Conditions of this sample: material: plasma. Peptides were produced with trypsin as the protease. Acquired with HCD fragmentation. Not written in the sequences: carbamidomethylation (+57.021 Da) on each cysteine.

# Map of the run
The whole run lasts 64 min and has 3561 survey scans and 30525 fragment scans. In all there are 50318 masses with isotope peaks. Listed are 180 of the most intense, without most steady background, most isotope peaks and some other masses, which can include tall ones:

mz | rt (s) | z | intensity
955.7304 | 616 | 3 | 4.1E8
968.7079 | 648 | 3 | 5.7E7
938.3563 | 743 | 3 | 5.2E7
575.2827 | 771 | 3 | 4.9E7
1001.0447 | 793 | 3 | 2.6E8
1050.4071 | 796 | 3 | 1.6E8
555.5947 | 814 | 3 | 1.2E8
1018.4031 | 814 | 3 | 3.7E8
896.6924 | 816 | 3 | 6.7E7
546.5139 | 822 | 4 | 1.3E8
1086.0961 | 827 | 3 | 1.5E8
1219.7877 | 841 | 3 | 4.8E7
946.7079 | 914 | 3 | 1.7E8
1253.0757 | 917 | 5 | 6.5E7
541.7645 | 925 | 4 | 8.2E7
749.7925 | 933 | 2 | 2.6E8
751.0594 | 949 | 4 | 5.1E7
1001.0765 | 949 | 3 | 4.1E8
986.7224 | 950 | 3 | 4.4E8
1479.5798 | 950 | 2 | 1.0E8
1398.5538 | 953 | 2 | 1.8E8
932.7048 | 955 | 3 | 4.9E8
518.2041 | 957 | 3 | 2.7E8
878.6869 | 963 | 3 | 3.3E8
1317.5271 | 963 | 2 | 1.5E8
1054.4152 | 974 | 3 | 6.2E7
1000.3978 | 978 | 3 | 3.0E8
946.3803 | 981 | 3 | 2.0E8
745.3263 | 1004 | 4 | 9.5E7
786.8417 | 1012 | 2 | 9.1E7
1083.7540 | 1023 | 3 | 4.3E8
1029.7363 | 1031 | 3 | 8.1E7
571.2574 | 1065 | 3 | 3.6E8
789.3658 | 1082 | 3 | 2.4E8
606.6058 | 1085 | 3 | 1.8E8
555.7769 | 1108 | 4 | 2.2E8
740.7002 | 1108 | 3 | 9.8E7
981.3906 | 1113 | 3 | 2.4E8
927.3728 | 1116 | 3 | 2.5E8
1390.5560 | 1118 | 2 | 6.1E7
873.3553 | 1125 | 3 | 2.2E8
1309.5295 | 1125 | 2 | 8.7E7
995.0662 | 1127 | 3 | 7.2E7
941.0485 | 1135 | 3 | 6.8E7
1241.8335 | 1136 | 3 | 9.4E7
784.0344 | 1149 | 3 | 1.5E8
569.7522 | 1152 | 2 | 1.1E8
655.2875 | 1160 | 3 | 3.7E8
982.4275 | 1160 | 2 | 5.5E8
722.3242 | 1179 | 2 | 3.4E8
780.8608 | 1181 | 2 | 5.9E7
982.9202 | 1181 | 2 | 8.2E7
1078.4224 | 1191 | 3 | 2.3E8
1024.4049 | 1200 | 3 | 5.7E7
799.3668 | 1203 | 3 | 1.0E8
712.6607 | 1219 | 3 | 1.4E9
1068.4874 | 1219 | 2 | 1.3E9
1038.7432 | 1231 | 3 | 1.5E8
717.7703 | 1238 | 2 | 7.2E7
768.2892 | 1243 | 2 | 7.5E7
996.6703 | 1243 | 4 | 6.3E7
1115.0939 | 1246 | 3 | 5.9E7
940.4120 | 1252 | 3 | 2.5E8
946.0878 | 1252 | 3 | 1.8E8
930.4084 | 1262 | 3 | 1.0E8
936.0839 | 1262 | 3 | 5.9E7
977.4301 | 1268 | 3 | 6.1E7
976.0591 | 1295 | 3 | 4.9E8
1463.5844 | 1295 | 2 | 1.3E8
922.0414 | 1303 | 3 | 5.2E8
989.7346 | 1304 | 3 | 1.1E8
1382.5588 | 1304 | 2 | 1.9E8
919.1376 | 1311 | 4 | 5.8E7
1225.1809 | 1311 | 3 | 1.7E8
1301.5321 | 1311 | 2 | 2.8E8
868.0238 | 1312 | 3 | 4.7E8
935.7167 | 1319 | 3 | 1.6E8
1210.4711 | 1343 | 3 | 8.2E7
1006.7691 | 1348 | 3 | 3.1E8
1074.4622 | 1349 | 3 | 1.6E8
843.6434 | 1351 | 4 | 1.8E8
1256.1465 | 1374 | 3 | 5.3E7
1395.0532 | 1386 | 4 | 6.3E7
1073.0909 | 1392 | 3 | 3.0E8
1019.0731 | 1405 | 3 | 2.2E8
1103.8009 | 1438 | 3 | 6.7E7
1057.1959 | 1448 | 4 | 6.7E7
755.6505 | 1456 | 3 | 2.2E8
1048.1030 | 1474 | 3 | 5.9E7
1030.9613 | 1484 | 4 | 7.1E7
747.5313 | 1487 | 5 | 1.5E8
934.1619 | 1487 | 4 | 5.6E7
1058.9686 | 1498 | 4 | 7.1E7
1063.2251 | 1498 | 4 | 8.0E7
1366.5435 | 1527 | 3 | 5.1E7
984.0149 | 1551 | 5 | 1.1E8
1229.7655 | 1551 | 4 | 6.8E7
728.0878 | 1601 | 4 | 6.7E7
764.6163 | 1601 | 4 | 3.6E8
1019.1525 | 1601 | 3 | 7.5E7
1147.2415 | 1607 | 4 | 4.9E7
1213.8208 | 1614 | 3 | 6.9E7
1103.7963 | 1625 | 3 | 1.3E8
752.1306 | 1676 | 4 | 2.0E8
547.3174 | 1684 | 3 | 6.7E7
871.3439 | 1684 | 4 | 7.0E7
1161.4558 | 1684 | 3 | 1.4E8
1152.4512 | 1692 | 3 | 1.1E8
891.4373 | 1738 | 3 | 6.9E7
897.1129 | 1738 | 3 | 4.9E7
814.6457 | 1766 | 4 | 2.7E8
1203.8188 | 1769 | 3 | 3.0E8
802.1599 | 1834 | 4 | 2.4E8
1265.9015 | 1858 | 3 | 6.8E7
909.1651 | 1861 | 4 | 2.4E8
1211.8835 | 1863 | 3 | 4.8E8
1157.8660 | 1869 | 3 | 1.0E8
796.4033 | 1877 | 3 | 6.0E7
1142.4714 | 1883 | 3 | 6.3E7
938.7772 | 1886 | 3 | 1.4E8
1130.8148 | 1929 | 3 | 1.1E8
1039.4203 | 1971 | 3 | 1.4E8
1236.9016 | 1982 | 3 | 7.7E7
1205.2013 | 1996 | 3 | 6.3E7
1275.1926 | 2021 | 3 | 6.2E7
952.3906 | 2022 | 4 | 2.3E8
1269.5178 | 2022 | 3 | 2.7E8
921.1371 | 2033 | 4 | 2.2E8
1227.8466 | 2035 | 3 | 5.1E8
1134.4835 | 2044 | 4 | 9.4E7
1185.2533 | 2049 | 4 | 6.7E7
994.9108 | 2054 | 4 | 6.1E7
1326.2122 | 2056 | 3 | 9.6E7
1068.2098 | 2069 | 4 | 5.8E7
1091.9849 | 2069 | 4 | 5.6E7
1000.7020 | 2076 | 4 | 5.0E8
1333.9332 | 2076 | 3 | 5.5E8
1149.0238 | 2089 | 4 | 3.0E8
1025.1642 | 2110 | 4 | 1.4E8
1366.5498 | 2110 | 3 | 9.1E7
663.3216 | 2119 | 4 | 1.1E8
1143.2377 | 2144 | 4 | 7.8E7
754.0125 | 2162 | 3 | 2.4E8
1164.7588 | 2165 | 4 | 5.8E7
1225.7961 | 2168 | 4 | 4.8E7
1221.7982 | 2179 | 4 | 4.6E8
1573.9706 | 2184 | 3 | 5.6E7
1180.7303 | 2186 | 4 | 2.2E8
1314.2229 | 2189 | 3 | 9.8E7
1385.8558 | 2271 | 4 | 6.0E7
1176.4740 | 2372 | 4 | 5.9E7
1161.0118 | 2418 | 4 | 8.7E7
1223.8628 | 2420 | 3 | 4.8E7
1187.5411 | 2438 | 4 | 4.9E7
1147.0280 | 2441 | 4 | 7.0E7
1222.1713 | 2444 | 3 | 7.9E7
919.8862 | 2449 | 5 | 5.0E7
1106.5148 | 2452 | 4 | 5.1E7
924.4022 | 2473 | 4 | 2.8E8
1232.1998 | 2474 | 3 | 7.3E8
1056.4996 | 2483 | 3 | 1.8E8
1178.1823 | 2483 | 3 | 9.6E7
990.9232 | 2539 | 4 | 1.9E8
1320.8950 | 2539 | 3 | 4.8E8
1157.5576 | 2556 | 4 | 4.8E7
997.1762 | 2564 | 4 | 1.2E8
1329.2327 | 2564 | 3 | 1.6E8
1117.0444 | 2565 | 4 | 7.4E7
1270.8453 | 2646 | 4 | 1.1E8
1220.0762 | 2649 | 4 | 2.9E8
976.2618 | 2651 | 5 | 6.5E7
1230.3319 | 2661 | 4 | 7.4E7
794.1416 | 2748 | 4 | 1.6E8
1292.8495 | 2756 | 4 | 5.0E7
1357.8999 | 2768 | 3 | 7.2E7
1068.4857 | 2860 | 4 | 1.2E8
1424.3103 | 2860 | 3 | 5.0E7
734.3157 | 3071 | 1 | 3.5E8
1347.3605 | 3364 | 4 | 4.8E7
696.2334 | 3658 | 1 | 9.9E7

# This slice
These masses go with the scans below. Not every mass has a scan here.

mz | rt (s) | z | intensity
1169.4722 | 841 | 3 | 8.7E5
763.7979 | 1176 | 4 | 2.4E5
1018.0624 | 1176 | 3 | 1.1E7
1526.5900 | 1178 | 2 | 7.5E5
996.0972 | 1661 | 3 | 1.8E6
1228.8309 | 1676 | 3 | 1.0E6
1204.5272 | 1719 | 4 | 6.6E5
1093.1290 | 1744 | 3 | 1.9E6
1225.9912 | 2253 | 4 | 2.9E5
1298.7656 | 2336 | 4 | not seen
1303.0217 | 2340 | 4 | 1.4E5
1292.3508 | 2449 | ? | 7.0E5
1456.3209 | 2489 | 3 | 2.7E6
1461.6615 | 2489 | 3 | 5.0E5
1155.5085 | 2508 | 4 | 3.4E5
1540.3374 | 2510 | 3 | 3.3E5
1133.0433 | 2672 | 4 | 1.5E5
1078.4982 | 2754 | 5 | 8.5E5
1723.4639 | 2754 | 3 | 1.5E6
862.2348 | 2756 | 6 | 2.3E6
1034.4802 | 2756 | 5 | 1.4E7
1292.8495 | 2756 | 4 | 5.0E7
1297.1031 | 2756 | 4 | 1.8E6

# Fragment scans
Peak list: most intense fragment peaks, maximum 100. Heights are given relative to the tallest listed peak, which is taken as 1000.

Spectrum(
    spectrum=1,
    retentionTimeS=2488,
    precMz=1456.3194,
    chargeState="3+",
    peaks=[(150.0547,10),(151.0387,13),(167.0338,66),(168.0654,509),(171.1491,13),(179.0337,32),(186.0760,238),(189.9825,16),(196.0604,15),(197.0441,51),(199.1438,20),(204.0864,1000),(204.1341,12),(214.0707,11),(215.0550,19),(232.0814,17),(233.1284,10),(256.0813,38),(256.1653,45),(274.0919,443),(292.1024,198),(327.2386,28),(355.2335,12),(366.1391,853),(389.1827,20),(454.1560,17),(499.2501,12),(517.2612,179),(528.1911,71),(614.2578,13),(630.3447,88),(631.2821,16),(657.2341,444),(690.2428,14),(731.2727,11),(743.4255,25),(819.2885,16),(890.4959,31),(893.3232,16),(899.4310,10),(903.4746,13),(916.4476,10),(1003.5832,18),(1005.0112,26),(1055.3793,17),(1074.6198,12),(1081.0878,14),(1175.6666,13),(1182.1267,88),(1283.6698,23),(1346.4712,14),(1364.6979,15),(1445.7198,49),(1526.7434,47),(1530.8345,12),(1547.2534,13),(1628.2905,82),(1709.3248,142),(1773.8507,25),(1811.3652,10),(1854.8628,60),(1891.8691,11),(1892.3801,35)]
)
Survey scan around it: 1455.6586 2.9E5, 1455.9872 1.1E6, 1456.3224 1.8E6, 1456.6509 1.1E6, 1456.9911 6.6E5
Peak identities:
204.1341: y2+ +GK
517.2612: y5+ +PSE
630.3447: y6+ +L
743.4255: y7+ +I
890.4959: y8+ +F
1003.5832: y9+ +L
1074.6198: y10+ +A
1175.6666: y11+ +T
903.4746: y17++
199.1438: b2+ +VV
256.1653: b3+ +G
355.2335: b4+ +V
1530.8345: b15+
499.2501: y5-H2O+
171.1491: a2+
327.2386: a4+
168.0654: HexNAc-2H2O
186.0760: HexNAc-H2O
204.0864: HexNAc
274.0919: NeuAc-H2O
292.1024: NeuAc
366.1391: HexHexNAc
528.1911: Hex2HexNAc
657.2341: HexHexNAcNeuAc
1182.1267: Y1++
1283.6698: Y2++
1364.6979: Y3++
1445.7198: Y4++
1526.7434: Y5++
389.1827: PYQ internal
631.2821: PYQGNA internal
Rank 1: VVGVPYQGN(HexNAc4Hex5NeuAc2)ATALFILPSEGK picked at isotope +2 (0.90)

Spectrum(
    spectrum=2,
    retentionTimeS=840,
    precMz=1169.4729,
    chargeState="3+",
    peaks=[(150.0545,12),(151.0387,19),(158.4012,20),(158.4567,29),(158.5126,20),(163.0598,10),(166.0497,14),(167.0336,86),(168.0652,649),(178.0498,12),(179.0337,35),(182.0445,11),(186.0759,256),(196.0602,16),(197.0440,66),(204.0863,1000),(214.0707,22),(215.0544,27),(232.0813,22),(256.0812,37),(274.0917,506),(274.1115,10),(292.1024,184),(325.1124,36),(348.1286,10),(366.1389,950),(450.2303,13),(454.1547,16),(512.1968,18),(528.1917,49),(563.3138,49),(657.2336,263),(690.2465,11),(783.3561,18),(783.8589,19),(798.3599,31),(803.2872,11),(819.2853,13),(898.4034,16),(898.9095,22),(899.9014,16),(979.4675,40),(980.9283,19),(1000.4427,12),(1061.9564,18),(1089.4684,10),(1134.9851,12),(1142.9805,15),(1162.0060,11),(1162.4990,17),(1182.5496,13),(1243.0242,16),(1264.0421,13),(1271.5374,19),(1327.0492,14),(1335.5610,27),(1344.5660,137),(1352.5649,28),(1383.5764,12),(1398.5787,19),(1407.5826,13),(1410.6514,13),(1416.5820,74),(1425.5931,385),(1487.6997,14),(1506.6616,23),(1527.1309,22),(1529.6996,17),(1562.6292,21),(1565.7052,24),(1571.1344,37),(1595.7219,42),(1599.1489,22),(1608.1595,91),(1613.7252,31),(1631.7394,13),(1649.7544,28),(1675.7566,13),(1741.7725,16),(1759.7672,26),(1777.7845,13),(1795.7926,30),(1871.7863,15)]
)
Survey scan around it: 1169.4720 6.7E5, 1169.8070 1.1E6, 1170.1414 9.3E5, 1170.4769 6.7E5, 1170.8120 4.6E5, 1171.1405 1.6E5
Peak identities: none made
Rank 1: no confident match

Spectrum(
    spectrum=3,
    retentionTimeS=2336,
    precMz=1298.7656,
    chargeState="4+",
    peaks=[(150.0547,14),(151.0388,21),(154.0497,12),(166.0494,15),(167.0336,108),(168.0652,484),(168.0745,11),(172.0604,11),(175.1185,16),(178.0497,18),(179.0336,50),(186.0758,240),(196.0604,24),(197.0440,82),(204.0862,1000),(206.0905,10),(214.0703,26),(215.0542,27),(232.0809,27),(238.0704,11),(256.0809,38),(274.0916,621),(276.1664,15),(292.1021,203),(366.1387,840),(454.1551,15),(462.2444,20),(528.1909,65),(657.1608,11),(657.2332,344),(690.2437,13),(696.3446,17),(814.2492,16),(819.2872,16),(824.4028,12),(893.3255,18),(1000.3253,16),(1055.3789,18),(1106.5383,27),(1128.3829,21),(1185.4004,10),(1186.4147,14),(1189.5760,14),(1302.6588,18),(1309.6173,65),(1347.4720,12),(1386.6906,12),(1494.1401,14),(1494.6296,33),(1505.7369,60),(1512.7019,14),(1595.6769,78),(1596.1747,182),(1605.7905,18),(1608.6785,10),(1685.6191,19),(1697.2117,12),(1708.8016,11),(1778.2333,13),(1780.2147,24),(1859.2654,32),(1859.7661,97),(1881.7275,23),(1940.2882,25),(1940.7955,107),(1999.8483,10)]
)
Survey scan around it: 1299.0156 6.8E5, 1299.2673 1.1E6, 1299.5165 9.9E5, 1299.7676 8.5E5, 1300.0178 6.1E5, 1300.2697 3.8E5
Peak identities:
175.1185: y1+ +R
276.1664: y2+ +T
462.2444: y3+ +W
696.3446: y5+ +SF
824.4028: y6+ +Q
1106.5383: y9+ +PAN
1302.6588: y11+ +PV
814.2492: b7+
1000.3253: b8+ +W
1128.3829: b9+ +Q
1185.4004: b10+ +G
1685.6191: b15+
1881.7275: b17+ +PV
168.0652: HexNAc-2H2O
186.0758: HexNAc-H2O
204.0862: HexNAc
274.0916: NeuAc-H2O
292.1021: NeuAc
366.1387: HexHexNAc
528.1909: Hex2HexNAc
657.2332: HexHexNAcNeuAc
1494.1401: Y0++
1595.6769: Y1++
1697.2117: Y2++
1778.2333: Y3++
1859.2654: Y4++
1940.2882: Y5++
1494.6296: Y0++ 13C
1596.1747: Y1++ 13C
1859.7661: Y4++ 13C
1940.7955: Y5++ 13C
Rank 1: GCSCFSDWQGPGCSVPVPAN(HexNAc4Hex5NeuAc2)QSFWTR (0.90)

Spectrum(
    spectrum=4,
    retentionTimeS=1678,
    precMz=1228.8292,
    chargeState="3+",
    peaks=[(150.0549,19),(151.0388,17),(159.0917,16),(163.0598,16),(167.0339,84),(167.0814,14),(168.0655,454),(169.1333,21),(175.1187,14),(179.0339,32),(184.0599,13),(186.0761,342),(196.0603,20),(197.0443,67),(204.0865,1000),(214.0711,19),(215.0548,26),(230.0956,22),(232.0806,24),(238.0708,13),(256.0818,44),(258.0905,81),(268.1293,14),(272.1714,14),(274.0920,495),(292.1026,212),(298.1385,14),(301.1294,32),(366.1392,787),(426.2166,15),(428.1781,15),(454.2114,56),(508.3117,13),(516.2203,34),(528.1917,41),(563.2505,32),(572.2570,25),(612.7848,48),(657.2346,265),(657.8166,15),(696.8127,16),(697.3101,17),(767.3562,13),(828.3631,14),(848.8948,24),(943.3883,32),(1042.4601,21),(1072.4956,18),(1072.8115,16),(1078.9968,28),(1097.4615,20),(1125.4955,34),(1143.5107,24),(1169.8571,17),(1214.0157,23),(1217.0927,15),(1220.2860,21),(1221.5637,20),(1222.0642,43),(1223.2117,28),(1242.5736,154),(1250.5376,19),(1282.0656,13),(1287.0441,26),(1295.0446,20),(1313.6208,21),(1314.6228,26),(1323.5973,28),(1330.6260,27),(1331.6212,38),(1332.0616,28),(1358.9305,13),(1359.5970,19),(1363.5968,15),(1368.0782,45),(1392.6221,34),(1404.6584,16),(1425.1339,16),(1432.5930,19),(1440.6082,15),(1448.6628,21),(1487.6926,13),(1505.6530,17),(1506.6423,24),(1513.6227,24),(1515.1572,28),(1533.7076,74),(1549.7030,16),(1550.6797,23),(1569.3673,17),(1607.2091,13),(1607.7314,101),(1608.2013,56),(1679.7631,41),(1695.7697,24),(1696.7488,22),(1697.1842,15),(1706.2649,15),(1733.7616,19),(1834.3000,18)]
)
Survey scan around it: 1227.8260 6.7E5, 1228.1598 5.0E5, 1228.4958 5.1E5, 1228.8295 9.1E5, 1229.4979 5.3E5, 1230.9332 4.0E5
Peak identities:
175.1187: y1+ +R
298.1385: b3+ +EPA
943.3883: b8+
1042.4601: b9+ +V
1143.5107: b10+ +T
1125.4955: b10-H2O+
168.0655: HexNAc-2H2O
186.0761: HexNAc-H2O
204.0865: HexNAc
274.0920: NeuAc-H2O
292.1026: NeuAc
366.1392: HexHexNAc
528.1917: Hex2HexNAc
657.2346: HexHexNAcNeuAc
1404.6584: Y0+
1607.7314: Y1+
Rank 1: EPAEEN(HexNAc5Hex6NeuAc1)LCVTSR picked at isotope +1 (0.90)

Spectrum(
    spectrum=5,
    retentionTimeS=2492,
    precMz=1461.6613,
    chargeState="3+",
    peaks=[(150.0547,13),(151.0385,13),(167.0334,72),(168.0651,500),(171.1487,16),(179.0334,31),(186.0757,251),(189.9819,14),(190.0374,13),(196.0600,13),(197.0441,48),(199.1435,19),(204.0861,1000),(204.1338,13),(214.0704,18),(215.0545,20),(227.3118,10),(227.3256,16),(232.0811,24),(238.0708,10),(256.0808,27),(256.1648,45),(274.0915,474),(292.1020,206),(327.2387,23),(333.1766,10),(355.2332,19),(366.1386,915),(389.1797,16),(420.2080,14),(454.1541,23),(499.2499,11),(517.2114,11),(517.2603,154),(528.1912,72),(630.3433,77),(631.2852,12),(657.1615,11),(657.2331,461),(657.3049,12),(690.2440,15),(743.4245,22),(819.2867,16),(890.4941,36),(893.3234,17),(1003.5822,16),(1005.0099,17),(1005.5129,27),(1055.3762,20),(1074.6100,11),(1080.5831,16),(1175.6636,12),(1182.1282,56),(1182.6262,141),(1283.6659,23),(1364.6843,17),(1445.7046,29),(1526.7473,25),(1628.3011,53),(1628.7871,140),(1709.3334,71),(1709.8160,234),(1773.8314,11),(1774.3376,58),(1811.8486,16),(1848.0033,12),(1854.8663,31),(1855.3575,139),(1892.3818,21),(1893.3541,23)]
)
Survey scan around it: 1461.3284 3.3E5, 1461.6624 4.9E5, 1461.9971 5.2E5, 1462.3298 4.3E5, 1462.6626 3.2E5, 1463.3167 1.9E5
Peak identities:
204.1338: y2+ +GK
333.1766: y3+ +E
420.2080: y4+ +S
517.2603: y5+ +P
630.3433: y6+ +L
743.4245: y7+ +I
890.4941: y8+ +F
1003.5822: y9+ +L
1074.6100: y10+ +A
1175.6636: y11+ +T
199.1435: b2+ +VV
256.1648: b3+ +G
355.2332: b4+ +V
499.2499: y5-H2O+
171.1487: a2+
327.2387: a4+
168.0651: HexNAc-2H2O
186.0757: HexNAc-H2O
204.0861: HexNAc
366.1386: HexHexNAc
528.1912: Hex2HexNAc
1080.5831: Y0++
1182.1282: Y1++
1283.6659: Y2++
1364.6843: Y3++
1445.7046: Y4++
1526.7473: Y5++
389.1797: PYQ internal
631.2852: PYQGNA internal
1182.6262: Y1++ 13C
Rank 1: VVGVPYQGNATALFILPSEGK, glycosylated (about 2223 Da of glycan, composition uncertain) (0.90)

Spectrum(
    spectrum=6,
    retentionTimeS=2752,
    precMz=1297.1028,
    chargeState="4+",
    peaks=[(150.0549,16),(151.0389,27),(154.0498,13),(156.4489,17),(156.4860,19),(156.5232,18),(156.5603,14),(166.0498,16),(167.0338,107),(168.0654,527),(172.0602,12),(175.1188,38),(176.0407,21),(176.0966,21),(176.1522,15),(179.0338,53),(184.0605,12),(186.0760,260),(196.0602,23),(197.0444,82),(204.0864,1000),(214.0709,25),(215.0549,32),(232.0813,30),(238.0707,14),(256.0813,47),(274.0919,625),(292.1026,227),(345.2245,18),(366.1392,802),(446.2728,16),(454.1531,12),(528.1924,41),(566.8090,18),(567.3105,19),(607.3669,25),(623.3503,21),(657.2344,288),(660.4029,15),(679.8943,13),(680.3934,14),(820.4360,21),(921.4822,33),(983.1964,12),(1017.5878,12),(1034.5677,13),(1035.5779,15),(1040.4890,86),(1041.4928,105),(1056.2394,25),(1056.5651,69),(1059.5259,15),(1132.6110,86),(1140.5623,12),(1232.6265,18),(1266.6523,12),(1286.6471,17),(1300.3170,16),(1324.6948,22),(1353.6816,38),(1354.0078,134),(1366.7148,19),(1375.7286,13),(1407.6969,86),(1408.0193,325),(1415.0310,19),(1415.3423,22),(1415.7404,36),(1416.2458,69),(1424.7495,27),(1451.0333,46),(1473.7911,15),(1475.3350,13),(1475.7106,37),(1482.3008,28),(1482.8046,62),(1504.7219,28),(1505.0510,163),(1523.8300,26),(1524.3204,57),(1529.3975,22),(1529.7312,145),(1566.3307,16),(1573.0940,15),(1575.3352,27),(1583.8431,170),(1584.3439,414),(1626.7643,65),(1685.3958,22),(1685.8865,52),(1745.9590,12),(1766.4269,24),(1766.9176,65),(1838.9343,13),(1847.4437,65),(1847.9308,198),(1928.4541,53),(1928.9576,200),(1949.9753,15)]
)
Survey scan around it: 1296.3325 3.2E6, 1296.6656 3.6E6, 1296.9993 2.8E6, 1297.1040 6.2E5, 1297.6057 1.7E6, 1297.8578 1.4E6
Peak identities:
175.1188: y1+ +R
345.2245: y3+ +GL
446.2728: y4+ +T
660.4029: y6+ +TL
820.4360: y7+ +C
921.4822: y8+ +T
1034.5677: y9+ +L
607.3669: b5+
1017.5878: b9+
1132.6110: b10+ +D
566.8090: b10++
623.3503: b11++ +L
679.8943: b12++ +L
1475.7106: y14-NH3+
168.0654: HexNAc-2H2O
186.0760: HexNAc-H2O
204.0864: HexNAc
274.0919: NeuAc-H2O
292.1026: NeuAc
366.1392: HexHexNAc
528.1924: Hex2HexNAc
657.2344: HexHexNAcNeuAc
1056.2394: Y1+++
1482.3008: Y0++
1583.8431: Y1++
1685.3958: Y2++
1847.4437: Y4++
1928.4541: Y5++
567.3105: b10++ 13C
680.3934: b12++ 13C
1035.5779: y9+ 13C
1056.5651: Y1+++ 13C
1482.8046: Y0++ 13C
1584.3439: Y1++ 13C
1685.8865: Y2++ 13C
1847.9308: Y4++ 13C
1928.9576: Y5++ 13C
Rank 1: LSLHRPALEDLLLGSEANLTCTLTGLR with an N-glycan of about 2222 Da, composition not settled (0.90)

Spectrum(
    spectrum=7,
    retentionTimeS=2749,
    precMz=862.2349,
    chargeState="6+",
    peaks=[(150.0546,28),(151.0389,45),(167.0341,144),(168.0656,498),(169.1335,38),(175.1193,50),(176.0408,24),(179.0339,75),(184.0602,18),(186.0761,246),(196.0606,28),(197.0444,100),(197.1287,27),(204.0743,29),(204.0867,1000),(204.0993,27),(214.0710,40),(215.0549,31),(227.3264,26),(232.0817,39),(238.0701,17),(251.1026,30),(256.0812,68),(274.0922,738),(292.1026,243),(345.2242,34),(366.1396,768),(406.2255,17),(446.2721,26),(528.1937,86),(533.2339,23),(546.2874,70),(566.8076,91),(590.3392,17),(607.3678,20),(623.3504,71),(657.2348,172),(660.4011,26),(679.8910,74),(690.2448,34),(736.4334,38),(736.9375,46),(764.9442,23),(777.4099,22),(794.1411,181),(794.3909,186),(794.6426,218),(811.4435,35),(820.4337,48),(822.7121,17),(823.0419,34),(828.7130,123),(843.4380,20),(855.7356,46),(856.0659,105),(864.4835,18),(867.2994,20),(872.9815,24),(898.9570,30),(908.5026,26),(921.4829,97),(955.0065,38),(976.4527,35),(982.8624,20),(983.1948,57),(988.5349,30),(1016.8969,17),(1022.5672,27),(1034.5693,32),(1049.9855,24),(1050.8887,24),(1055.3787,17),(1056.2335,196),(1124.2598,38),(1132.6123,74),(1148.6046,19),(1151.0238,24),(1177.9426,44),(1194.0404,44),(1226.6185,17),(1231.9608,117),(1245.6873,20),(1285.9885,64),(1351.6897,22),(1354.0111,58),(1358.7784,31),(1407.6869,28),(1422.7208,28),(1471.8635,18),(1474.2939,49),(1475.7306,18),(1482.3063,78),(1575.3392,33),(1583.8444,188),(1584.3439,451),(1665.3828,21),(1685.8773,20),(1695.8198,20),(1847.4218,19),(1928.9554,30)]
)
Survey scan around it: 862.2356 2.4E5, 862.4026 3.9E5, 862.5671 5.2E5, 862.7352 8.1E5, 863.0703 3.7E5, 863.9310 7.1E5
Peak identities:
175.1193: y1+ +R
345.2242: y3+ +GL
446.2721: y4+ +T
660.4011: y6+ +TL
820.4337: y7+ +C
921.4829: y8+ +T
1034.5693: y9+ +L
1148.6046: y10+ +N
607.3678: b5+
1132.6123: b10+
566.8076: b10++
1245.6873: b11+ +L
623.3504: b11++
1358.7784: b12+ +L
679.8910: b12++
1471.8635: b13+ +L
736.4334: b13++
764.9442: b14++ +G
872.9815: b16++ +SE
908.5026: b17++ +A
590.3392: b5-NH3+
168.0656: HexNAc-2H2O
186.0761: HexNAc-H2O
204.0867: HexNAc
274.0922: NeuAc-H2O
292.1026: NeuAc
366.1396: HexHexNAc
528.1937: Hex2HexNAc
657.2348: HexHexNAcNeuAc
988.5349: Y0+++
1056.2335: Y1+++
1177.9426: Y3+++
1231.9608: Y4+++
1285.9885: Y5+++
1482.3063: Y0++
1583.8444: Y1++
1847.4218: Y4++
736.9375: b13++ 13C
1584.3439: Y1++ 13C
Rank 1: LSLHRPALEDLLLGSEAN(HexNAc4Hex5NeuAc2)LTCTLTGLR (0.90)

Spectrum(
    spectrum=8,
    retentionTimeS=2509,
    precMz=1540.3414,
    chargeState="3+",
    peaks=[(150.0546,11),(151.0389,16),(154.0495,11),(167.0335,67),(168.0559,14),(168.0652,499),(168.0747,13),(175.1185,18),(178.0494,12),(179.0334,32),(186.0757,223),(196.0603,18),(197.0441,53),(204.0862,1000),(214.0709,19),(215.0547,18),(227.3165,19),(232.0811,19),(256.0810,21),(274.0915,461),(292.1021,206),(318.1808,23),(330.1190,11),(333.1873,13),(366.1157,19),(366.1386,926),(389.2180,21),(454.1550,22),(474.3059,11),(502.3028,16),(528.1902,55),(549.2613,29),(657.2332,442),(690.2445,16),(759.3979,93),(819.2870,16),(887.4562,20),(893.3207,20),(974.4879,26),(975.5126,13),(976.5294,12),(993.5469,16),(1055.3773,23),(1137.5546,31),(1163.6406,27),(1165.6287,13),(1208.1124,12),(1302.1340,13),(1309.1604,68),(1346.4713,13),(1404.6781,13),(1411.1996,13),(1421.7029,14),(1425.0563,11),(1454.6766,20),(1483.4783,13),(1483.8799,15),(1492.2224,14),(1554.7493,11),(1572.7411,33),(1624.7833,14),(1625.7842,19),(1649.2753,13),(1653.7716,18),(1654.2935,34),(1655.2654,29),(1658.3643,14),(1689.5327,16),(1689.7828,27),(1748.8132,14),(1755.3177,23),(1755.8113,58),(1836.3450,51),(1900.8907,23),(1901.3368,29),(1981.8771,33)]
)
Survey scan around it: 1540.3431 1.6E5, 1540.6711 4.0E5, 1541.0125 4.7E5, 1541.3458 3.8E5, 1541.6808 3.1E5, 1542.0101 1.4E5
Peak identities:
175.1185: y1+ +R
333.1873: y3+ +AS
549.2613: y5+ +SE
759.3979: y7+ +PI
887.4562: y8+ +Q
974.4879: y9+ +S
1137.5546: y10+ +Y
1421.7029: y13+ +AVN
318.1808: b3+ +GFL
389.2180: b4+ +A
502.3028: b5+ +L
993.5469: b9+
1163.6406: b11+ +AV
1404.6781: y13-NH3+
474.3059: a5+
168.0652: HexNAc-2H2O
186.0757: HexNAc-H2O
204.0862: HexNAc
274.0915: NeuAc-H2O
292.1021: NeuAc
366.1386: HexHexNAc
528.1902: Hex2HexNAc
657.2332: HexHexNAcNeuAc
1309.1604: Y1++
1572.7411: Y4++
1653.7716: Y5++
Rank 1: GFLALYQTVAVN(HexNAc4Hex5NeuAc2)YSQPISEASR (0.90)

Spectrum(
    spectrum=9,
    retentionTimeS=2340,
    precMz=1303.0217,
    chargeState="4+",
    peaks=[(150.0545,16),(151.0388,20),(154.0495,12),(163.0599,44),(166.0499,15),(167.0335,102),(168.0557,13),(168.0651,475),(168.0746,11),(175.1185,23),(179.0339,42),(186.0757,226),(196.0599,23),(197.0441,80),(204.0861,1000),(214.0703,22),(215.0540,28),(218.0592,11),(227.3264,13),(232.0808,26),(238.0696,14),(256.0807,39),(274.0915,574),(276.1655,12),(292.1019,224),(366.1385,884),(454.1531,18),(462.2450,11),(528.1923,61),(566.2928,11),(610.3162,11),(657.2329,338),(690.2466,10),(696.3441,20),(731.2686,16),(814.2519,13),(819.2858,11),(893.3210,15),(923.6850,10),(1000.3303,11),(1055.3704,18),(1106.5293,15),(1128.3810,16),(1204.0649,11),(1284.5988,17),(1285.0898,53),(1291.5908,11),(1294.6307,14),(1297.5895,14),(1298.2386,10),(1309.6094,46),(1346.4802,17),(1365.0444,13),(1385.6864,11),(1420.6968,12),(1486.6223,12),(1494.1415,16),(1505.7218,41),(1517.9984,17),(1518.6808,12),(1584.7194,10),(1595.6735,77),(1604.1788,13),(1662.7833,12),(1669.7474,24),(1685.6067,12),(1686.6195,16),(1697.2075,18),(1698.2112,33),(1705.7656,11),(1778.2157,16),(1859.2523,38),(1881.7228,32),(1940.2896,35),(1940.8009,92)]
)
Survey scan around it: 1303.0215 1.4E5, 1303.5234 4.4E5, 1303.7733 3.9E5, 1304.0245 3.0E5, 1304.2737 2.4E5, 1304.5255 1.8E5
Peak identities:
175.1185: y1+ +R
276.1655: y2+ +T
462.2450: y3+ +W
696.3441: y5+ +SF
1106.5293: y9+
218.0592: b2+ +GC
814.2519: b7+
1000.3303: b8+ +W
1128.3810: b9+ +Q
1685.6067: b15+
1881.7228: b17+ +PV
168.0651: HexNAc-2H2O
186.0757: HexNAc-H2O
204.0861: HexNAc
274.0915: NeuAc-H2O
292.1019: NeuAc
366.1385: HexHexNAc
528.1923: Hex2HexNAc
657.2329: HexHexNAcNeuAc
1494.1415: Y0++
1595.6735: Y1++
1697.2075: Y2++
1778.2157: Y3++
1859.2523: Y4++
1940.2896: Y5++
1686.6195: b15+ 13C
1940.8009: Y5++ 13C
Rank 1: GCSCFSDWQGPGCSVPVPANQSFWTR plus an N-glycan near 2222 Da; its composition is open (0.90)

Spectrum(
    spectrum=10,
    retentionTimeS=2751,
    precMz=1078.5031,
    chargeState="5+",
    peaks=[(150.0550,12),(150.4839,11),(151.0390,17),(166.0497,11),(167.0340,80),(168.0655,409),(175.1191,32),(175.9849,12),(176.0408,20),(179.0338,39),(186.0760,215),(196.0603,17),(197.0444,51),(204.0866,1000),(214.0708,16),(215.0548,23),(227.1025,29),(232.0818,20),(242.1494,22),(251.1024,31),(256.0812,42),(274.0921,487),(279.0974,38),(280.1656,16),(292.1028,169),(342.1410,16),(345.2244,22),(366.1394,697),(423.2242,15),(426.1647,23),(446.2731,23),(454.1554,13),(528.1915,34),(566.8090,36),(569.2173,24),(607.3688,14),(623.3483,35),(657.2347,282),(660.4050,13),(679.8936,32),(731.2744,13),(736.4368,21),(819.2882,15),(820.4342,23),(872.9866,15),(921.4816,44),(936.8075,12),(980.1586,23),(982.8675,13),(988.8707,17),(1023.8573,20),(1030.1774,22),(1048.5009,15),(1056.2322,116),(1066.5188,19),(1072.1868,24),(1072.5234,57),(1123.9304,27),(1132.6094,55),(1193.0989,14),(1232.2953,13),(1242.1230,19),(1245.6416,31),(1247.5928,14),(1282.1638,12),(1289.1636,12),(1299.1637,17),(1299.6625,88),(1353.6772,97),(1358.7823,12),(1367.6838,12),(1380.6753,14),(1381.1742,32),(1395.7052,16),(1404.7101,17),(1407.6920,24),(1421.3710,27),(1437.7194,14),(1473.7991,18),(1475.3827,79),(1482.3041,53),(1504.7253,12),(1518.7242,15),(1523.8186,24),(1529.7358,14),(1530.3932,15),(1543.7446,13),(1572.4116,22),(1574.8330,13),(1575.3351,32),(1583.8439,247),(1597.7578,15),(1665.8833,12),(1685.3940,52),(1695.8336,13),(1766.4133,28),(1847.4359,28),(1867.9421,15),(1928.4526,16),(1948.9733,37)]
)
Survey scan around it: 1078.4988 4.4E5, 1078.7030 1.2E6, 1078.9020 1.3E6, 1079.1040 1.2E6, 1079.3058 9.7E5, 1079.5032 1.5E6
Peak identities:
175.1191: y1+ +R
345.2244: y3+ +GL
446.2731: y4+ +T
660.4050: y6+ +TL
820.4342: y7+ +C
921.4816: y8+ +T
607.3688: b5+
1132.6094: b10+
566.8090: b10++
623.3483: b11++ +L
1358.7823: b12+ +L
679.8936: b12++
736.4368: b13++ +L
872.9866: b16++ +GSE
168.0655: HexNAc-2H2O
186.0760: HexNAc-H2O
204.0866: HexNAc
274.0921: NeuAc-H2O
292.1028: NeuAc
366.1394: HexHexNAc
528.1915: Hex2HexNAc
657.2347: HexHexNAcNeuAc
1056.2322: Y1+++
1123.9304: Y2+++
1482.3041: Y0++
1583.8439: Y1++
1685.3940: Y2++
1766.4133: Y3++
1847.4359: Y4++
1928.4526: Y5++
Rank 1: LSLHRPALEDLLLGSEANLTCTLTGLR, glycosylated (about 2425 Da of glycan, composition uncertain) (0.90)

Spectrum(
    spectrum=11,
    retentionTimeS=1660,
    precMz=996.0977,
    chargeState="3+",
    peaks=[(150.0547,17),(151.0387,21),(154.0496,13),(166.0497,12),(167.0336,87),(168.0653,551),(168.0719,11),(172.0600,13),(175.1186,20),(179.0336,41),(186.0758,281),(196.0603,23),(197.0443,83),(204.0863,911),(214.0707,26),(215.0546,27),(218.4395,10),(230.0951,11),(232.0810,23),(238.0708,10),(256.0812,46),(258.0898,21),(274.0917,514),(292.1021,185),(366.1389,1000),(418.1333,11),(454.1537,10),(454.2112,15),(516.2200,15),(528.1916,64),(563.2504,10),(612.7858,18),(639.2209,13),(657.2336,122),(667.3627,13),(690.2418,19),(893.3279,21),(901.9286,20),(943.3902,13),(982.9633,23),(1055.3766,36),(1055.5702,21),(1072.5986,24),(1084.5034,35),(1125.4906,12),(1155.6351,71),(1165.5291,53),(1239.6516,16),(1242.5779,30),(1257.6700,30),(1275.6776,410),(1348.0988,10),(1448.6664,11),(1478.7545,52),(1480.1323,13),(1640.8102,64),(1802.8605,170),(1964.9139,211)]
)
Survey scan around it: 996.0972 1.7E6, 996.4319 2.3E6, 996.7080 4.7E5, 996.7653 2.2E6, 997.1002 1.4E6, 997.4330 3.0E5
Peak identities: none made
Rank 1: unassigned

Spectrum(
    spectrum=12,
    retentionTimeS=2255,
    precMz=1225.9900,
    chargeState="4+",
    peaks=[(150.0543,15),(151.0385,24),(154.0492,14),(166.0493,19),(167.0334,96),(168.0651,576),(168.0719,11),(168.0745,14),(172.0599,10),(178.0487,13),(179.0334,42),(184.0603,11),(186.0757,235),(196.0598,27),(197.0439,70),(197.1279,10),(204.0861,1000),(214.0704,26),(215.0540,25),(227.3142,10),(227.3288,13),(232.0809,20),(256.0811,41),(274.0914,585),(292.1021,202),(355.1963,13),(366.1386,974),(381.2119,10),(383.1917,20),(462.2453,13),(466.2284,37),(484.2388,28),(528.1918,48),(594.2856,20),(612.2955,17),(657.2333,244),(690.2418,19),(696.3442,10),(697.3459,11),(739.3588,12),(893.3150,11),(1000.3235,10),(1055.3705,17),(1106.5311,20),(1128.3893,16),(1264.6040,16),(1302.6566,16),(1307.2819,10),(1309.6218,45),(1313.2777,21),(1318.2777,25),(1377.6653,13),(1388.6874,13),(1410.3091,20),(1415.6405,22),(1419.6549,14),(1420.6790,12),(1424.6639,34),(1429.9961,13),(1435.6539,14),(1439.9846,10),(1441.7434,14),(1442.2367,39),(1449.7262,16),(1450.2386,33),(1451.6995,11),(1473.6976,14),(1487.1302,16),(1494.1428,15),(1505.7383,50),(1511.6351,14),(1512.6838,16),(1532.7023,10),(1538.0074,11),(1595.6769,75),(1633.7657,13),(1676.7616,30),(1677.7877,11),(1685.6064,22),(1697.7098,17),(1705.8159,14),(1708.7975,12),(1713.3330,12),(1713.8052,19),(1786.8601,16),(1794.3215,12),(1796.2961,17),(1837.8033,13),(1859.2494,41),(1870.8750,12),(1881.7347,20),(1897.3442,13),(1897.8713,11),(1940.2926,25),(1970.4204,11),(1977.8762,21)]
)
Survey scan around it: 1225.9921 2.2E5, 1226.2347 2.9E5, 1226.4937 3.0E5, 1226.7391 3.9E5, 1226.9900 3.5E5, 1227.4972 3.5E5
Peak identities:
462.2453: y3+ +WTR
696.3442: y5+ +SF
1106.5311: y9+
1302.6566: y11+ +PV
1705.8159: y15+
1000.3235: b8+
1128.3893: b9+ +Q
1685.6064: b15+
1881.7347: b17+ +PV
168.0651: HexNAc-2H2O
186.0757: HexNAc-H2O
204.0861: HexNAc
274.0914: NeuAc-H2O
292.1021: NeuAc
366.1386: HexHexNAc
528.1918: Hex2HexNAc
657.2333: HexHexNAcNeuAc
1494.1428: Y0++
1595.6769: Y1++
1859.2494: Y4++
1940.2926: Y5++
197.1279: VP internal
Rank 1: GCSCFSDWQGPGCSVPVPAN(HexNAc4Hex5NeuAc1)QSFWTR (0.90)

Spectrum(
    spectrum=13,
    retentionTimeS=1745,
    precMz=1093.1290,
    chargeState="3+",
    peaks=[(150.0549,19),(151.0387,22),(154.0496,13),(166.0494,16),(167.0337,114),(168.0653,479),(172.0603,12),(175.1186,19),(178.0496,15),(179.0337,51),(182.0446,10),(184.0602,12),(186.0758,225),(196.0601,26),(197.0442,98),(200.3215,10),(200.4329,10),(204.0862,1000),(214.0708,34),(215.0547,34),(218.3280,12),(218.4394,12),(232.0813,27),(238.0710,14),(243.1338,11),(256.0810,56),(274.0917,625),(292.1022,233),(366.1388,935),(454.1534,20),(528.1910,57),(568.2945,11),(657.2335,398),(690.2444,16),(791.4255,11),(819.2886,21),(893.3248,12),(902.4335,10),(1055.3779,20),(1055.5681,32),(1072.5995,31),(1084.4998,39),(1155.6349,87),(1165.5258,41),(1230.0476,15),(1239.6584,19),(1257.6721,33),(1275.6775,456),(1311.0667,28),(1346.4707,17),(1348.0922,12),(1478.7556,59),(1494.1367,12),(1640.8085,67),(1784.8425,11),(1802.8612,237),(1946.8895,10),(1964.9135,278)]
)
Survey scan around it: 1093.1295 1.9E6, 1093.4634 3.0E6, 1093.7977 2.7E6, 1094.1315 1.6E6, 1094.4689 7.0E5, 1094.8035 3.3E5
Peak identities:
175.1186: y1+ +R
243.1338: b2+ +EL
568.2945: b5-H2O+
168.0653: HexNAc-2H2O
186.0758: HexNAc-H2O
204.0862: HexNAc
274.0917: NeuAc-H2O
292.1022: NeuAc
366.1388: HexHexNAc
528.1910: Hex2HexNAc
657.2335: HexHexNAcNeuAc
1072.5995: Y0+
1275.6775: Y1+
1478.7556: Y2+
1640.8085: Y3+
1802.8612: Y4+
1964.9135: Y5+
Rank 1: ELLETVVN(HexNAc4Hex5NeuAc2)R (0.90)

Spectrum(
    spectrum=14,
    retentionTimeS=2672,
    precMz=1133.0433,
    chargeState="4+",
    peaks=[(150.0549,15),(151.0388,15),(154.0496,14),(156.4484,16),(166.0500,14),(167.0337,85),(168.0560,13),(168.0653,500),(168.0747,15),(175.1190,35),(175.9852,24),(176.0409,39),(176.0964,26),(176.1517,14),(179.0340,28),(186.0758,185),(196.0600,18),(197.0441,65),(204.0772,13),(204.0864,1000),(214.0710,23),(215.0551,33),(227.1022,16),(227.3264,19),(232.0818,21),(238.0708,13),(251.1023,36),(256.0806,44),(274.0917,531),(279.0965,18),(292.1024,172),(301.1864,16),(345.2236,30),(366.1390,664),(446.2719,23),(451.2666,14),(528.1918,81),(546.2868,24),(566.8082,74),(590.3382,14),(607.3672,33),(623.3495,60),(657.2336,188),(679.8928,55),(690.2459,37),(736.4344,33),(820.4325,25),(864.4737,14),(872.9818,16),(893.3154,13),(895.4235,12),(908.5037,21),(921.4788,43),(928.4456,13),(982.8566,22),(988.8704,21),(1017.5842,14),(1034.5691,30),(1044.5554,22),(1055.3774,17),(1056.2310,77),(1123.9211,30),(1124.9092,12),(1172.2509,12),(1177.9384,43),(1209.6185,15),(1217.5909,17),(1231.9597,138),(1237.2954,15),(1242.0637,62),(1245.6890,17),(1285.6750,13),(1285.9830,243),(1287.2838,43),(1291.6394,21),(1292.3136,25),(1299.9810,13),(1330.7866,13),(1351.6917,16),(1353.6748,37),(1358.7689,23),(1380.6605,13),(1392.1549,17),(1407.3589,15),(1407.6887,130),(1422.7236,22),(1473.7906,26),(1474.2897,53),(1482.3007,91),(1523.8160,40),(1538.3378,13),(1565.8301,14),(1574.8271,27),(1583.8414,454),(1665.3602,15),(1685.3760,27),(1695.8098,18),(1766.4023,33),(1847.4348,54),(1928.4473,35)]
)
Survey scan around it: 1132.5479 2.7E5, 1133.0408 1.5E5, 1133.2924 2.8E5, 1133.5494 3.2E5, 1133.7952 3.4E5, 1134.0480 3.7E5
Peak identities:
175.1190: y1+ +R
345.2236: y3+ +GL
446.2719: y4+ +T
820.4325: y7+ +CTL
921.4788: y8+ +T
1034.5691: y9+ +L
451.2666: b4+
607.3672: b5+ +R
1017.5842: b9+
566.8082: b10++ +D
1245.6890: b11+ +L
623.3495: b11++
1358.7689: b12+ +L
679.8928: b12++
736.4344: b13++ +L
872.9818: b16++ +GSE
908.5037: b17++ +A
590.3382: b5-NH3+
864.4737: b16-NH3++
1330.7866: a12+
168.0653: HexNAc-2H2O
186.0758: HexNAc-H2O
204.0864: HexNAc
366.1390: HexHexNAc
528.1918: Hex2HexNAc
1056.2310: Y1+++
1123.9211: Y2+++
1177.9384: Y3+++
1231.9597: Y4+++
1285.9830: Y5+++
1482.3007: Y0++
1583.8414: Y1++
1685.3760: Y2++
1766.4023: Y3++
1847.4348: Y4++
1928.4473: Y5++
Rank 1: LSLHRPALEDLLLGSEANLTCTLTGLR plus an N-glycan near 1566 Da; its composition is open (0.90)

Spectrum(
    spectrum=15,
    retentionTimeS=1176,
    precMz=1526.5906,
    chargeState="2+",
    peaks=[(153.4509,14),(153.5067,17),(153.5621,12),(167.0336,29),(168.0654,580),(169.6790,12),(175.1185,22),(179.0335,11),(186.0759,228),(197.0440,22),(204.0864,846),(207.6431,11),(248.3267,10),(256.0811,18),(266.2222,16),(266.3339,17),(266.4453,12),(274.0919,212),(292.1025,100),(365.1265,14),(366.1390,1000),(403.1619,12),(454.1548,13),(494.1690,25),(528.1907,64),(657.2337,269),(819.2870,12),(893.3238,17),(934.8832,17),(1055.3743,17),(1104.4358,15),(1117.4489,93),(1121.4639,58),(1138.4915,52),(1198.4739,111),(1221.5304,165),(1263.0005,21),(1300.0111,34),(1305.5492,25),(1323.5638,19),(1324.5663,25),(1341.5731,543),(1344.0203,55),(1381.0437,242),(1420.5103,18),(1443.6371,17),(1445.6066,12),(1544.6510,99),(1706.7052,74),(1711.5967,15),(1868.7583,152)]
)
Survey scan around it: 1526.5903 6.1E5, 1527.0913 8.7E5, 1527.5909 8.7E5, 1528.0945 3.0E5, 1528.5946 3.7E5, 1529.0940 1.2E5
Peak identities:
175.1185: y1+ +R
365.1265: b3+ +FGC
494.1690: b4+ +E
168.0654: HexNAc-2H2O
186.0759: HexNAc-H2O
204.0864: HexNAc
274.0919: NeuAc-H2O
292.1025: NeuAc
366.1390: HexHexNAc
528.1907: Hex2HexNAc
657.2337: HexHexNAcNeuAc
934.8832: Y4++
1138.4915: Y0+
1341.5731: Y1+
1544.6510: Y2+
1706.7052: Y3+
1868.7583: Y4+
403.1619: CEI internal
Rank 1: FGCEIENN(HexNAc4Hex5NeuAc1)R (0.90)

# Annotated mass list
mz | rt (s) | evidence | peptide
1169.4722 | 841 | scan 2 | not assigned
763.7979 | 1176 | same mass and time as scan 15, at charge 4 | FGCEIENN(HexNAc4Hex5NeuAc1)R
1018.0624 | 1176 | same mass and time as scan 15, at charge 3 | FGCEIENN(HexNAc4Hex5NeuAc1)R
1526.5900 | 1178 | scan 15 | FGCEIENN(HexNAc4Hex5NeuAc1)R
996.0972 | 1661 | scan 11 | not assigned
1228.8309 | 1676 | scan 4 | EPAEEN(HexNAc5Hex6NeuAc1)LCVTSR picked at isotope +1
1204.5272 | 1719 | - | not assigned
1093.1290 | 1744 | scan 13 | ELLETVVN(HexNAc4Hex5NeuAc2)R
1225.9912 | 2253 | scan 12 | GCSCFSDWQGPGCSVPVPAN(HexNAc4Hex5NeuAc1)QSFWTR
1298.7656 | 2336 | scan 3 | GCSCFSDWQGPGCSVPVPAN(HexNAc4Hex5NeuAc2)QSFWTR
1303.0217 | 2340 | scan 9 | GCSCFSDWQGPGCSVPVPANQSFWTR with an N-glycan of about 2222 Da, composition not settled
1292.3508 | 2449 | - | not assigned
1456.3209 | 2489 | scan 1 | VVGVPYQGN(HexNAc4Hex5NeuAc2)ATALFILPSEGK picked at isotope +2
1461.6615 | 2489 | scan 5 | VVGVPYQGNATALFILPSEGK plus an N-glycan near 2223 Da; its composition is open
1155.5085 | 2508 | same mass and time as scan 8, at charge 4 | GFLALYQTVAVN(HexNAc4Hex5NeuAc2)YSQPISEASR
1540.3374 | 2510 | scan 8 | GFLALYQTVAVN(HexNAc4Hex5NeuAc2)YSQPISEASR
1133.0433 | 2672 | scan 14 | LSLHRPALEDLLLGSEANLTCTLTGLR with an N-glycan of about 1566 Da, composition not settled
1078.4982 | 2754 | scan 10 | LSLHRPALEDLLLGSEANLTCTLTGLR plus an N-glycan near 2425 Da; its composition is open
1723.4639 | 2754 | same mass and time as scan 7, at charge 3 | LSLHRPALEDLLLGSEAN(HexNAc4Hex5NeuAc2)LTCTLTGLR
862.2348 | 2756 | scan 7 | LSLHRPALEDLLLGSEAN(HexNAc4Hex5NeuAc2)LTCTLTGLR
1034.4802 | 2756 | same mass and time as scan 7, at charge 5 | LSLHRPALEDLLLGSEAN(HexNAc4Hex5NeuAc2)LTCTLTGLR
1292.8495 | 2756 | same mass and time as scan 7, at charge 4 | LSLHRPALEDLLLGSEAN(HexNAc4Hex5NeuAc2)LTCTLTGLR
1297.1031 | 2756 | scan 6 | LSLHRPALEDLLLGSEANLTCTLTGLR plus an N-glycan near 2222 Da; its composition is open